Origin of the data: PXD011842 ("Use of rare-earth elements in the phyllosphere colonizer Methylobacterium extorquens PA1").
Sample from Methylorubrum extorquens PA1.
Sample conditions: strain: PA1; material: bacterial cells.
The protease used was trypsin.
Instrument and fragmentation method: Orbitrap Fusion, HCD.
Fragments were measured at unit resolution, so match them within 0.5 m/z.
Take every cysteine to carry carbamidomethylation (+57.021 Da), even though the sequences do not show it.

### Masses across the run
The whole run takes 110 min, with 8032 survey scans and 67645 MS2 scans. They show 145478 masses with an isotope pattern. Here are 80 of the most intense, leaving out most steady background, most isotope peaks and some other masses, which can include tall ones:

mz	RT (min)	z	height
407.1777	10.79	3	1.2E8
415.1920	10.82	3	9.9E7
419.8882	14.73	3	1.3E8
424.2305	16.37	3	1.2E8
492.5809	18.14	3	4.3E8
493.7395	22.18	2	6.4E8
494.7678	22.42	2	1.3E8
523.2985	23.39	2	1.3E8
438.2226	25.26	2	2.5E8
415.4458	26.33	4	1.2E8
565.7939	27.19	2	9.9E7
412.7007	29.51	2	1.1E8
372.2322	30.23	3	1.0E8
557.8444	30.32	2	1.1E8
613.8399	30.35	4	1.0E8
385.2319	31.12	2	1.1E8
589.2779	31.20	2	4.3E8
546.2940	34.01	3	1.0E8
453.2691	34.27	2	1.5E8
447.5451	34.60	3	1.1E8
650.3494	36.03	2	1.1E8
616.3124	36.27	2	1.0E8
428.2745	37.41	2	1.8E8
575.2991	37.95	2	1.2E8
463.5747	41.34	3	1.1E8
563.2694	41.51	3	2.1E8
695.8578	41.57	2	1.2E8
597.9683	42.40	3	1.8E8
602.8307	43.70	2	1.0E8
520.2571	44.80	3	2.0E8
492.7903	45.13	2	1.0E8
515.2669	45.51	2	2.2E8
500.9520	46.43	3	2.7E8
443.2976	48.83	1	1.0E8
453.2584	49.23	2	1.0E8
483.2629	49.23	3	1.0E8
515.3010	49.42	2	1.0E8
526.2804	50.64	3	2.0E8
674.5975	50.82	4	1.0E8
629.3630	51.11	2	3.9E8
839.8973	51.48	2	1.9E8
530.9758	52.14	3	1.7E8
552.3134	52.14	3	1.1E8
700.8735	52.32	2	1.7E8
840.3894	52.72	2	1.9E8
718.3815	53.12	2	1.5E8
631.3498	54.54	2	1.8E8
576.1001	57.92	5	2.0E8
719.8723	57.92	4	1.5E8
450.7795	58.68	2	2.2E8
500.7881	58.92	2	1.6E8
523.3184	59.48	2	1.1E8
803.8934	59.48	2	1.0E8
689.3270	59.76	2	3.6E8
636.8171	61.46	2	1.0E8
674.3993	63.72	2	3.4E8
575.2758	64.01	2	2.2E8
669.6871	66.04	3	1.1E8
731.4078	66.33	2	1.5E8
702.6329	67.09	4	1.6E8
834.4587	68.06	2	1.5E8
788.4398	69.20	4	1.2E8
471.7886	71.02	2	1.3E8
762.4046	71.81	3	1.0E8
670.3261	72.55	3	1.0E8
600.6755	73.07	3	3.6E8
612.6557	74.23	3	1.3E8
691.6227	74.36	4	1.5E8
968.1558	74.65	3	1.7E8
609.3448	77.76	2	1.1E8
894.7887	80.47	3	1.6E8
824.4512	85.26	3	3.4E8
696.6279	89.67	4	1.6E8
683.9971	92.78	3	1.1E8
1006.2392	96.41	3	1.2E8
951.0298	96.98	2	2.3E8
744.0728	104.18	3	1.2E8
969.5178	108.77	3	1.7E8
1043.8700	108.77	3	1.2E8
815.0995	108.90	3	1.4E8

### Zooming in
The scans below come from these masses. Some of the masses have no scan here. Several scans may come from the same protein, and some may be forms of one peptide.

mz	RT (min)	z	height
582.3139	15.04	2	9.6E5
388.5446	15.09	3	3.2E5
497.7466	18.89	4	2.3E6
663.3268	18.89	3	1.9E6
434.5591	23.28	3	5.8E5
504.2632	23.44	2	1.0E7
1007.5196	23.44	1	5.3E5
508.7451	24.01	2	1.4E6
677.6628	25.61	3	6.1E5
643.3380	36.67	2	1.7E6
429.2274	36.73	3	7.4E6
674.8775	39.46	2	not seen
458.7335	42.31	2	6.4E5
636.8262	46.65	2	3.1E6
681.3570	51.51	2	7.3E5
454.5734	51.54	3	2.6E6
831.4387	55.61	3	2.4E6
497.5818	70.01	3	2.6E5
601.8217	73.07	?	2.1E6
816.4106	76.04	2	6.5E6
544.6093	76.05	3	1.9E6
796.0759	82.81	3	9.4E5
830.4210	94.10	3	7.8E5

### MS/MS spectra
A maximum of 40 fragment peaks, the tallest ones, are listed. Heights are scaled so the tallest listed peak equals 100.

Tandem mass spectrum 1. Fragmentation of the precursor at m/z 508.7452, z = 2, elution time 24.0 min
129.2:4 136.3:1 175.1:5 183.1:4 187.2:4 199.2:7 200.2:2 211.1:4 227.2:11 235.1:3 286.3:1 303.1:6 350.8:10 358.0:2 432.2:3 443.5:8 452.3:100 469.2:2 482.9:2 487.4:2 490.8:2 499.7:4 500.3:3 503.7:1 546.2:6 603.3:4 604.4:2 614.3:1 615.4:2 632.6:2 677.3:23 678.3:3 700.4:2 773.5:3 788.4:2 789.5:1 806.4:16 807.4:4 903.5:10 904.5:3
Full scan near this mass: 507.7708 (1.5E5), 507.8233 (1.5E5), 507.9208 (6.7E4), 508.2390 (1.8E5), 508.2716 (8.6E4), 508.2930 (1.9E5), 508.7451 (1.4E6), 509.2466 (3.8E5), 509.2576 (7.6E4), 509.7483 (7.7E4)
Annotated peaks:
  175.1 y1 +R
  303.1 y2 +Q
  432.2 y3 +E
  546.2 y4 +N
  677.3 y5 +M
  806.4 y6 +E
  903.5 y7 +P
  452.3 y7(2+)
  211.1 b2 +IP
  183.1 a2
  499.7 precursor-18(2+)
  678.3 y5 13C
  807.4 y6 13C
  904.5 y7 13C
Match: IPEMNEQR
How sure: 99%
From: Ribosome-recycling factor (frr, A9W4H6, Methylorubrum extorquens)

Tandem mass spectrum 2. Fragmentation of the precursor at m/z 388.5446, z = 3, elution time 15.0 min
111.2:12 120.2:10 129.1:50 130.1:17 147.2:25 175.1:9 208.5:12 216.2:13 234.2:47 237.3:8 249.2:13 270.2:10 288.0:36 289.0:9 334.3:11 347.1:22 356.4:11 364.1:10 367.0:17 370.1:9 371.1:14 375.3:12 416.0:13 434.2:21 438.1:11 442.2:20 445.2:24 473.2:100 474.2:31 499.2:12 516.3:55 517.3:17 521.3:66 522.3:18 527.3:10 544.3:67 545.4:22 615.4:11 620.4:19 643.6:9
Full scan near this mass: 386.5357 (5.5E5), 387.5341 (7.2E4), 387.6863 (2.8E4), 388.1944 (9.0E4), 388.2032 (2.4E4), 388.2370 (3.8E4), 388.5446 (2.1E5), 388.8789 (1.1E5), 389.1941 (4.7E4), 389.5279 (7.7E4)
Annotated peaks:
  147.2 y1 +K
  234.2 y2 +S
  347.1 y3 +L
  434.2 y4 +S
  521.3 y5 +S
  620.4 y6 +V
  473.2 b4
  237.3 b4(2+)
  544.3 b5 +A
  270.2 b2-18
  445.2 a4
  129.1 a1 or y1-18
  474.2 b4 13C
  522.3 y5 13C
  545.4 b5 13C
Match: RMQGAVSSLSK
How sure: 99%
From: Ribosome-recycling factor (frr, A9W4H6, Methylorubrum extorquens)

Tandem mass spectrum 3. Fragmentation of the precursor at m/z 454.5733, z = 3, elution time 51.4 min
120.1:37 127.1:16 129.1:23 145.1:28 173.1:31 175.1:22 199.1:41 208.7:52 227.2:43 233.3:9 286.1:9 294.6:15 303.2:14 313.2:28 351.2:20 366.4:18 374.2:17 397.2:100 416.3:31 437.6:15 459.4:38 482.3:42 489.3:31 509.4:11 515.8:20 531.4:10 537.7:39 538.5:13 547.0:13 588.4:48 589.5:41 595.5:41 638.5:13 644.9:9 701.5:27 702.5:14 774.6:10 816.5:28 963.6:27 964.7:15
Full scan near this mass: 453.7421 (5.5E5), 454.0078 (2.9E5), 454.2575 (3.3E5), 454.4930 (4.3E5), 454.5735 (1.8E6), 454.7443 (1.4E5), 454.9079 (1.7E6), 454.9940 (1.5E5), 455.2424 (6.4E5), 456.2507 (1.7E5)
Annotated peaks:
  175.1 y1 +R
  303.2 y2 +K
  416.3 y3 +I
  208.7 y3(2+)
  531.4 y4 +D
  588.4 y5 +G
  294.6 y5(2+)
  701.5 y6 +L
  351.2 y6(2+)
  816.5 y7 +D
  963.6 y8 +F
  482.3 y8(2+)
  547.0 y9(2+) +E
  595.5 y10(2+) +P
  397.2 y10(3+)
  173.1 b2 +AT
  145.1 a2
  120.1 imm(F)
  702.5 y6 13C
  964.7 y8 13C
Match: ATPEFDLGDIKR
How sure: 99%
From: Ribosome-recycling factor (frr, A9W4H6, Methylorubrum extorquens)

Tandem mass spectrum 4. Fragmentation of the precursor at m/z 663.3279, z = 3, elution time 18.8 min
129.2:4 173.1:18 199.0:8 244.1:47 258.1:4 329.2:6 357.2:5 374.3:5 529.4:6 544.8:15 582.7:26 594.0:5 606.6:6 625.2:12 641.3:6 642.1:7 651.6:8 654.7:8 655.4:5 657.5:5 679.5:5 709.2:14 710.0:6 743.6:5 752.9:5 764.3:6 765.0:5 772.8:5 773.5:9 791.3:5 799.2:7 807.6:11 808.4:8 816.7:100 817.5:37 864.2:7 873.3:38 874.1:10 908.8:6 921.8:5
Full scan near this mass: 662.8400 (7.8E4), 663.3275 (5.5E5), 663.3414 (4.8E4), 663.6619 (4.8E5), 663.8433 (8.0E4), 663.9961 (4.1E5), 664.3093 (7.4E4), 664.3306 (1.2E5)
Annotated peaks:
  374.3 y3 +VQK
  773.5 y7
  529.4 y9(2+) +KR
  594.0 y10(2+) +E
  651.6 y11(2+) +D
  709.2 y12(2+) +D
  772.8 y13(2+) +Q
  816.7 y14(2+) +S
  544.8 y14(3+)
  873.3 y15(2+) +I
  582.7 y15(3+)
  625.2 y17(3+) +GA
  173.1 b2 +DG
  244.1 b3 +A
  743.6 b14(2+)
  258.1 y2-17
  807.6 y14-18(2+) or b15(2+)
  657.5 precursor-18(3+)
Match: DGAISQDDEKRQAAEVQK
How sure: 99%
From: Ribosome-recycling factor (frr, A9W4H6, Methylorubrum extorquens)

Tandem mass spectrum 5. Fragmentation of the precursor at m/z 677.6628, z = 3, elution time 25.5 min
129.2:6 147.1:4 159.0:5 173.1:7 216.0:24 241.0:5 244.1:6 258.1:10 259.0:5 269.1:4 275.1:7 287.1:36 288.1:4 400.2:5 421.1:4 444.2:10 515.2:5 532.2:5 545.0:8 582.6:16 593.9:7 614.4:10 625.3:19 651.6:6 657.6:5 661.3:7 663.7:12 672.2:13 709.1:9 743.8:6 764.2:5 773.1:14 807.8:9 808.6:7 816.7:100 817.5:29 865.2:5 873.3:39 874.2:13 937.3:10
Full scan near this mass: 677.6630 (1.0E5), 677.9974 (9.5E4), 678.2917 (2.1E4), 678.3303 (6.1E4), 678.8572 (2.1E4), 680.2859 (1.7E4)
Compared with scan 4, the neutral mass is about 43.00 Da heavier. Shared peaks include that scan's y10(2+), y11(2+), y12(2+), y13(2+), y14(2+), y15(2+), y15(3+) and y17(3+). Moved by the same mass: that scan's b2 to 216.0, b3 to 287.1.
Annotated peaks:
  147.1 y1 +K
  275.1 y2 +Q
  593.9 y10(2+)
  651.6 y11(2+) +D
  709.1 y12(2+) +D
  773.1 y13(2+) +Q
  816.7 y14(2+) +S
  873.3 y15(2+) +I
  582.6 y15(3+)
  937.3 y17(2+) +GA
  625.3 y17(3+)
  159.0 b1 +[Carbamyl]-D
  216.0 b2 +G
  287.1 b3 +A
  400.2 b4 +I
  258.1 y2-17
  269.1 b3-18
  807.8 y14-18(2+) or y14-17(2+)
Match: [Carbamyl]-DGAISQDDEKRQAAEVQK
How sure: 85%
Not ruled out: other 15%
From: Ribosome-recycling factor (frr, A9W4H6, Methylorubrum extorquens)

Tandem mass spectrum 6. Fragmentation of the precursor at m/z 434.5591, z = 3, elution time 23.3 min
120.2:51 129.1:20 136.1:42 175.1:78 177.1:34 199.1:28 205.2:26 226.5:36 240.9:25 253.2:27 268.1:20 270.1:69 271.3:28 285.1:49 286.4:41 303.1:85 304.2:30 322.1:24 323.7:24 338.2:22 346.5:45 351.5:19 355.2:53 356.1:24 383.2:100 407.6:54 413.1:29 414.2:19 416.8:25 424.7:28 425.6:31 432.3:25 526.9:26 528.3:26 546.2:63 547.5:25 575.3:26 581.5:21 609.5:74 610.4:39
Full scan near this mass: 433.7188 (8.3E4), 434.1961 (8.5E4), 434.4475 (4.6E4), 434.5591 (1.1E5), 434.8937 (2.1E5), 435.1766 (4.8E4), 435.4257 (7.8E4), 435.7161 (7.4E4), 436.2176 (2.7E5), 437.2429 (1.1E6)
Relative to scan 1, this peptide measures about 285.18 Da heavier. The peaks in common include that scan's y1, y2, y3 and y4.
Annotated peaks:
  175.1 y1 +R
  303.1 y2 +Q
  432.3 y3 +E
  546.2 y4 +N
  270.1 b2 +LR
  383.2 b3 +I
  240.9 b4(2+) +P
  285.1 y2-18
  338.2 y5-18(2+)
  253.2 b2-17
  355.2 a3
Match: LRIPEM[Oxidation]NEQR
How sure: 99%
From: Ribosome-recycling factor (frr, A9W4H6, Methylorubrum extorquens)

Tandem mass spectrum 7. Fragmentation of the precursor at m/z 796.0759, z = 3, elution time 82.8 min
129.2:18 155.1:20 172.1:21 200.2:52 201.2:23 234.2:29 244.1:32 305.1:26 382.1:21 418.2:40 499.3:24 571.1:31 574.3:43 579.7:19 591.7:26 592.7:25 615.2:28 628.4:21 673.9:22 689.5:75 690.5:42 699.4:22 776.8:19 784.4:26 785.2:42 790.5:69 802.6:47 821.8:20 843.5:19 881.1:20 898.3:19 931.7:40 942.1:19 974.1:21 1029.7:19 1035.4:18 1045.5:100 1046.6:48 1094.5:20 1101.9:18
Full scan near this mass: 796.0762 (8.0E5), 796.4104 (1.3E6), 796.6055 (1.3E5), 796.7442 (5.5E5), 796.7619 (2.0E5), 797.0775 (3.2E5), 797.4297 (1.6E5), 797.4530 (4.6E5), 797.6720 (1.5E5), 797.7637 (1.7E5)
Annotated peaks:
  234.2 y2 +SK
  305.1 y3 +A
  418.2 y4 +L
  574.3 y6 +GV
  689.5 y7 +D
  802.6 y8 +I
  931.7 y9 +E
  1045.5 y10 +N
  1094.5 y21(2+)
  200.2 b2 +QA
  499.3 b5 +AEV
  129.2 y1-18
  382.1 b4-18
  172.1 a2
  579.7 b11(2+) or y11(2+)
  615.2 b12(2+) or y12(2+)
  790.5 precursor-18(3+)
  690.5 y7 13C
  1046.6 y10 13C
Match: QAAEVQKATDDAINEIDGVLASK
How sure: 99%
From: Ribosome-recycling factor (frr, A9W4H6, Methylorubrum extorquens)

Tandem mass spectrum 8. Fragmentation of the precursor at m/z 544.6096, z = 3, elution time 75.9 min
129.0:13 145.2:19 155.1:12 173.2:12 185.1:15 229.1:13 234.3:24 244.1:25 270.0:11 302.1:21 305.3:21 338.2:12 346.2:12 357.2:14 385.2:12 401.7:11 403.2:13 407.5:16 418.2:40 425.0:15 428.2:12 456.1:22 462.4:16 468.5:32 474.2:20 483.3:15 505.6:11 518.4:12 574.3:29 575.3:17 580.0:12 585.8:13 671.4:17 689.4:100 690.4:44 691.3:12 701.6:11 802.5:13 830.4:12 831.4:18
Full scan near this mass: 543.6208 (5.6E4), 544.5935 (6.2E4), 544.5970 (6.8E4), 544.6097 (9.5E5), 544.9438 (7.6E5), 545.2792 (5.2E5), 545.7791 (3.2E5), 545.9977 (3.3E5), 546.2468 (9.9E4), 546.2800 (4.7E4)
Compared with scan 7, this peptide measures about 754.40 Da lighter. Recurring here: that scan's y2, y3, y4, y6, y7 and y8.
Annotated peaks:
  234.3 y2 +SK
  305.3 y3 +A
  418.2 y4 +L
  574.3 y6 +GV
  689.4 y7 +D
  802.5 y8 +I
  401.7 y8(2+)
  580.0 y11(2+) +INE
  173.2 b2 +AT
  403.2 b4 +DD
  474.2 b5 +A
  830.4 b8 +INE
  671.4 y7-18
  155.1 b2-18
  385.2 b4-18
  690.4 y7 13C
Match: ATDDAINEIDGVLASK
How sure: 99%
From: Ribosome-recycling factor (frr, A9W4H6, Methylorubrum extorquens)

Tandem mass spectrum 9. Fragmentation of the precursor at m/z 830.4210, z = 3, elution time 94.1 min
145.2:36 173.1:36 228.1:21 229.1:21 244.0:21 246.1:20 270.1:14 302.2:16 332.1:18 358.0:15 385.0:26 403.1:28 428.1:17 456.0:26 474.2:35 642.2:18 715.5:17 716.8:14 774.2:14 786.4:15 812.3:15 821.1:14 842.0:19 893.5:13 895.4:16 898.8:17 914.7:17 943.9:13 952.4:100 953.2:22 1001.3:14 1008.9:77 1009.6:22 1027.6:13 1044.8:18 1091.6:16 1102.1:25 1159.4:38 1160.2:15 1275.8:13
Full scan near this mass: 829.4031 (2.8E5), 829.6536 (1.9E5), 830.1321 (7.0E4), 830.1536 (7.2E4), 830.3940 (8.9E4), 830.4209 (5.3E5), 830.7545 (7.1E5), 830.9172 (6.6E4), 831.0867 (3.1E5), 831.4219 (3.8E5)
Compared with scan 8, the neutral mass is about 857.43 Da heavier. The peaks in common include that scan's b2, b4 and b5. Shifted by that mass, divided by the ion's charge: scan 8's y2 to 1091.6 (y9 here), y4 to 1275.8 (y11 here), y11(2+) to 1008.9 (y18(2+) here).
Annotated peaks:
  246.1 y2 +QV
  1091.6 y9
  1275.8 y11 +LA
  716.8 y13(2+) +GV
  774.2 y14(2+) +D
  895.4 y16(2+) +EI
  952.4 y17(2+) +N
  1008.9 y18(2+) +I
  1159.4 y21(2+) +DDA
  173.1 b2 +AT
  403.1 b4 +DD
  474.2 b5 +A
  228.1 y2-18
  229.1 y2-17
  270.1 b3-18
  385.0 b4-18
  456.0 b5-18
  812.3 b8-18
  145.2 a2
Match: ATDDAINEIDGVLASKEKEIMQV
How sure: 90%
From: Ribosome-recycling factor (frr, A9W4H6, Methylorubrum extorquens)

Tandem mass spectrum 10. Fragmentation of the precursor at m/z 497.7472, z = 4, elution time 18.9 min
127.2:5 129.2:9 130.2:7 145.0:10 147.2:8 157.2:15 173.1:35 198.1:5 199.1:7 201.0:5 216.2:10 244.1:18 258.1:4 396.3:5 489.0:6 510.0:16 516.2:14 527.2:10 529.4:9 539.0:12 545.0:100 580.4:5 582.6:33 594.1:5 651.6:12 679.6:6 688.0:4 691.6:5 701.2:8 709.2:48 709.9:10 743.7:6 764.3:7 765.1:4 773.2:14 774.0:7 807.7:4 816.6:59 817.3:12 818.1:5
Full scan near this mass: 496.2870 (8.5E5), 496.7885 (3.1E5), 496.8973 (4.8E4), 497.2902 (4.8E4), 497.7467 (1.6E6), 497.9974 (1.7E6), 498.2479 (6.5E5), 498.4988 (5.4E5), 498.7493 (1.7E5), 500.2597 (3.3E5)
The same neutral mass as scan 4, at another charge and at about the same time. Recurring here: that scan's b14(2+), y9(2+), y10(2+), y11(2+), y12(2+), y14(2+), y14(3+) and y15(3+).
Annotated peaks:
  147.2 y1 +K
  529.4 y9(2+)
  594.1 y10(2+) +E
  651.6 y11(2+) +D
  709.2 y12(2+) +D
  816.6 y14(2+) +SQ
  545.0 y14(3+)
  582.6 y15(3+) +I
  173.1 b2 +DG
  244.1 b3 +A
  743.7 b14(2+)
  258.1 y2-17
  145.0 a2
  216.2 a3
  129.2 y1-18 or y2-18(2+)
  773.2 y13(2+) or y7
Match: DGAISQDDEKRQAAEVQK
How sure: 99%
From: Ribosome-recycling factor (frr, A9W4H6, Methylorubrum extorquens)

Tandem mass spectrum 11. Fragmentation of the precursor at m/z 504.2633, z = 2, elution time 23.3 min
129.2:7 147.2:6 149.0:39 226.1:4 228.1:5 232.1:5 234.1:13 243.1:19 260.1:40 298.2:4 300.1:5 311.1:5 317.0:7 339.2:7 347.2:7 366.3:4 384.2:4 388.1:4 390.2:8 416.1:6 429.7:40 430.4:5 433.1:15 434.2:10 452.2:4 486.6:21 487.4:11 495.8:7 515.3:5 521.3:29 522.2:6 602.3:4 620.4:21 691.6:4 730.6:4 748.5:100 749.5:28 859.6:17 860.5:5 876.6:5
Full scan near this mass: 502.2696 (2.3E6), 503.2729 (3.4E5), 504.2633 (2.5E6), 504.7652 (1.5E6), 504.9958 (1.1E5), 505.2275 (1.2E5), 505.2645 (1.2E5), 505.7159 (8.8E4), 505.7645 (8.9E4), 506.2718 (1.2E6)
Relative to scan 2, the neutral mass is about 156.10 Da lighter. Shared peaks include scan 2's y1, y2, y3, y5 and y6. Shifted by that mass: that scan's b4 to 317.0 (b3 here), b5 to 388.1 (b4 here).
Annotated peaks:
  147.2 y1 +K
  234.1 y2 +S
  347.2 y3 +L
  521.3 y5 +SS
  620.4 y6 +V
  748.5 y8 +GA
  876.6 y9 +Q
  260.1 b2 +MQ
  317.0 b3 +G
  388.1 b4 +A
  487.4 b5 +V
  129.2 y1-18
  602.3 y6-18
  429.7 y9-18(2+)
  243.1 b2-17
  300.1 b3-17
  232.1 a2
  522.2 y5 13C
  749.5 y8 13C
Match: MQGAVSSLSK
How sure: 99%
From: Ribosome-recycling factor (frr, A9W4H6, Methylorubrum extorquens)

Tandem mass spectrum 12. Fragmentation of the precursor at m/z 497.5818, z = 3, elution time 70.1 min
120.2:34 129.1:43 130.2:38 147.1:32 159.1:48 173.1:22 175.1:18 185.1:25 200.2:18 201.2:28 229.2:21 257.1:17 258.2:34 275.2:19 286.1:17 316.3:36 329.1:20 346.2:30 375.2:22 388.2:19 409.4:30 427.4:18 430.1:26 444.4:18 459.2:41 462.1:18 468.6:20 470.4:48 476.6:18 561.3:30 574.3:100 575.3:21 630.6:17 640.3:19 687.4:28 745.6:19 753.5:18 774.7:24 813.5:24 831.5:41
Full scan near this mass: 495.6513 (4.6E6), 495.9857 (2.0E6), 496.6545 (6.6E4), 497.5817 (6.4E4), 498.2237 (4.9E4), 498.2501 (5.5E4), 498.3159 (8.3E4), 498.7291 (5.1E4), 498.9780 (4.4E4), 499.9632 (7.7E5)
Annotated peaks:
  147.1 y1 +K
  275.2 y2 +Q
  346.2 y3 +A
  574.3 y5 +DI
  687.4 y6 +I
  831.5 y8 +GS
  375.2 b4
  561.3 b5 +W
  129.1 y1-18
  257.1 y2-18
  329.1 y3-17
  286.1 b3-18
  459.2 y4 or b9(2+)
  159.1 imm(W)
  575.3 y5 13C
Match: MDGAWVGSIDIAQK
How sure: 99%
From: Formaldehyde-sensing protein EfgA (efgA, P0DX96, Methylorubrum extorquens)

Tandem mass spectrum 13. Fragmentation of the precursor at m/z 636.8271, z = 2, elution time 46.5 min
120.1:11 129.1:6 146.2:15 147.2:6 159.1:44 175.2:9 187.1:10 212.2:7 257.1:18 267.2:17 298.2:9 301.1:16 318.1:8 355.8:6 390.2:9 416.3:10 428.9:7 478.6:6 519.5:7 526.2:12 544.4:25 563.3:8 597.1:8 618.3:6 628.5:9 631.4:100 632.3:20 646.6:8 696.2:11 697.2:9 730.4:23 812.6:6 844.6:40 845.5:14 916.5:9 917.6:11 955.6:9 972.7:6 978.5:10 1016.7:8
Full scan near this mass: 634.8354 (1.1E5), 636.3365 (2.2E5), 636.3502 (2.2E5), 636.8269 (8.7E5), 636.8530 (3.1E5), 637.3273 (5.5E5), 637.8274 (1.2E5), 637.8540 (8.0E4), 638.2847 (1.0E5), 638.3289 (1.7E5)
Annotated peaks:
  175.2 y1 +R
  416.3 y4 +AGL
  544.4 y6 +GA
  631.4 y7 +S
  730.4 y8 +V
  844.6 y9 +N
  972.7 y10 +Q
  301.1 b3 +GGW
  955.6 y10-17
  526.2 b5-17
  159.1 imm(W)
  632.3 y7 13C
  845.5 y9 13C
Match: GGWQNVSGAAGLR
How sure: 99%
From: L,D-transpeptidase family protein (KEC54_08040, A0A1P8QIM4, Methylorubrum extorquens)

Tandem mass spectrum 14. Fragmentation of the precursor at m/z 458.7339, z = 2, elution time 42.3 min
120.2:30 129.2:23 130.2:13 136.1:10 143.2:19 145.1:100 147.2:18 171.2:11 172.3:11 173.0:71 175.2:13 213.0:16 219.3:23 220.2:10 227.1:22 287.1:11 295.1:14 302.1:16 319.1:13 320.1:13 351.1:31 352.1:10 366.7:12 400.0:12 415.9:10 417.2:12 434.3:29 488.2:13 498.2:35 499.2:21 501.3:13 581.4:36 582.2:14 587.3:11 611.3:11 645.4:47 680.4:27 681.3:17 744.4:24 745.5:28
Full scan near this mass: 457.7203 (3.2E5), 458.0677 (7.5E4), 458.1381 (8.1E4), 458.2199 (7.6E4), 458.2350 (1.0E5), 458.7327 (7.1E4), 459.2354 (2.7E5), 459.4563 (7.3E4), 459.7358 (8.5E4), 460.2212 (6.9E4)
Annotated peaks:
  147.2 y1 +K
  351.1 y3 +GM[Oxidation]
  498.2 y4 +F
  645.4 y5 +F
  744.4 y6 +V
  173.0 b2 +TA
  129.2 y1-18
  145.1 a2
  120.2 imm(F)
  352.1 y3 13C
Match: TAVFFGM[Oxidation]K
How sure: 99%
From: Formaldehyde-sensing protein EfgA (efgA, P0DX96, Methylorubrum extorquens)

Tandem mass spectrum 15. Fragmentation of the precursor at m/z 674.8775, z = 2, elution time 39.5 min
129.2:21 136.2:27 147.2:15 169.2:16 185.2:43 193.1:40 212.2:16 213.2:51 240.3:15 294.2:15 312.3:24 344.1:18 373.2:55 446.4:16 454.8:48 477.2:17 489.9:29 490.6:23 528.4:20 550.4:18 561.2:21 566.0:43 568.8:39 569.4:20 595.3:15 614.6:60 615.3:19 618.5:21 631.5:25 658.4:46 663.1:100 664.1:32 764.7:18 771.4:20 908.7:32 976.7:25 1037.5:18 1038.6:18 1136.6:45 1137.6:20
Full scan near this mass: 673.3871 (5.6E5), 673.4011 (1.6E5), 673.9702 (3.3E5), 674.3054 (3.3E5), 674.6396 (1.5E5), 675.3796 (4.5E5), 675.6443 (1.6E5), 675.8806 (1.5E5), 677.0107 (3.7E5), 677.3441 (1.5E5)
Annotated peaks:
  147.2 y1 +K
  373.2 y3 +PE
  658.4 y6 +GVE
  771.4 y7 +L
  908.7 y8 +H
  454.8 y8(2+)
  1037.5 y9 +E
  1136.6 y10 +V
  568.8 y10(2+)
  618.5 y11(2+) +V
  213.2 b2 +IV
  312.3 b3 +V
  976.7 b9
  129.2 y1-18
  294.2 b3-18
  185.2 a2
  550.4 a5
  1137.6 y10 13C
Match: IVVEHLGVEPEK
How sure: 99%
From: Acyl carrier protein (acpP, A9W067, Methylorubrum extorquens)

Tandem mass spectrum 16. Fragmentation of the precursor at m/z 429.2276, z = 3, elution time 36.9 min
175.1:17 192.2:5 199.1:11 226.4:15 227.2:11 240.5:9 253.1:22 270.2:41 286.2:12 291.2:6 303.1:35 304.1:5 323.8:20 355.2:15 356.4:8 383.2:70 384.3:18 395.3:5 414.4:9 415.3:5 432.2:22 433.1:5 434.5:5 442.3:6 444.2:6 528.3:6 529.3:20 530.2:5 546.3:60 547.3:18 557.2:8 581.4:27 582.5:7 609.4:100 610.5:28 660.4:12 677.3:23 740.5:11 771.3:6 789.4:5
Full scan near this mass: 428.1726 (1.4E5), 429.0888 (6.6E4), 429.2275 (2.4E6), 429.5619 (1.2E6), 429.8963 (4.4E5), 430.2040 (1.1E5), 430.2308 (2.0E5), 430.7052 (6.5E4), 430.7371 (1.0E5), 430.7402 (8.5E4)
Compared with scan 6, this peptide measures about 15.99 Da lighter. The peaks in common include that scan's b2, b3, y1, y2, y3 and y4.
Annotated peaks:
  175.1 y1 +R
  303.1 y2 +Q
  432.2 y3 +E
  546.3 y4 +N
  677.3 y5 +M
  270.2 b2 +LR
  383.2 b3 +I
  192.2 b3(2+)
  609.4 b5 +PE
  740.5 b6 +M
  286.2 y2-17
  414.4 y3-18
  528.3 y4-18
  529.3 y4-17
  789.4 y6-17
  253.1 b2-17
  355.2 a3
  384.3 b3 13C
  433.1 y3 13C
  530.2 y4-17 13C
  547.3 y4 13C
  610.5 b5 13C
Match: LRIPEMNEQR
How sure: 99%
From: Ribosome-recycling factor (frr, A9W4H6, Methylorubrum extorquens)

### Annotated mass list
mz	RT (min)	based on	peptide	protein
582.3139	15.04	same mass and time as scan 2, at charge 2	RMQGAVSSLSK	frr
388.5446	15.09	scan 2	RMQGAVSSLSK	frr
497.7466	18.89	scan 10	DGAISQDDEKRQAAEVQK	frr
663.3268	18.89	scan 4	DGAISQDDEKRQAAEVQK	frr
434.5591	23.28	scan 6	LRIPEM[Oxidation]NEQR	frr
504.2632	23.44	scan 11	MQGAVSSLSK	frr
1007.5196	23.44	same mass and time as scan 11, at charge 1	MQGAVSSLSK	frr
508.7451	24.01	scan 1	IPEMNEQR	frr
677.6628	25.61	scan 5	[Carbamyl]-DGAISQDDEKRQAAEVQK	frr
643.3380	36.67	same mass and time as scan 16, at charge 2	LRIPEMNEQR	frr
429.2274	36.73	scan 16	LRIPEMNEQR	frr
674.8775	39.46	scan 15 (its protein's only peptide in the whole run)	IVVEHLGVEPEK	acpP (rests on one peptide)
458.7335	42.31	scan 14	TAVFFGM[Oxidation]K	efgA
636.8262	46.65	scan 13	GGWQNVSGAAGLR	L,D-transpeptidase family protein (A0A1P8QIM4)
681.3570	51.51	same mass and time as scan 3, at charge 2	ATPEFDLGDIKR	frr
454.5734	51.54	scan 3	ATPEFDLGDIKR	frr
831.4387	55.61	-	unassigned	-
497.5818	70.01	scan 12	MDGAWVGSIDIAQK	efgA
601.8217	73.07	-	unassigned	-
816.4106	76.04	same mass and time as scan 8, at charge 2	ATDDAINEIDGVLASK	frr
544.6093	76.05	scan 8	ATDDAINEIDGVLASK	frr
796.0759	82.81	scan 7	QAAEVQKATDDAINEIDGVLASK	frr
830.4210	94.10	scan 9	ATDDAINEIDGVLASKEKEIMQV	frr

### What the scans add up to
- Scans 1, 2, 3, 4, 5, 6, 7, 8, 9, 10, 11 and 16: 9 peptides of Ribosome-recycling factor (frr, A9W4H6, Methylorubrum extorquens). These scans cover residues 2-24, 102-111 and 147-187 of its 187 residues.
- Scans 12 and 14: 2 peptides of Formaldehyde-sensing protein EfgA (efgA, P0DX96, Methylorubrum extorquens). These scans cover residues 43-56 and 60-67 of its 144 residues.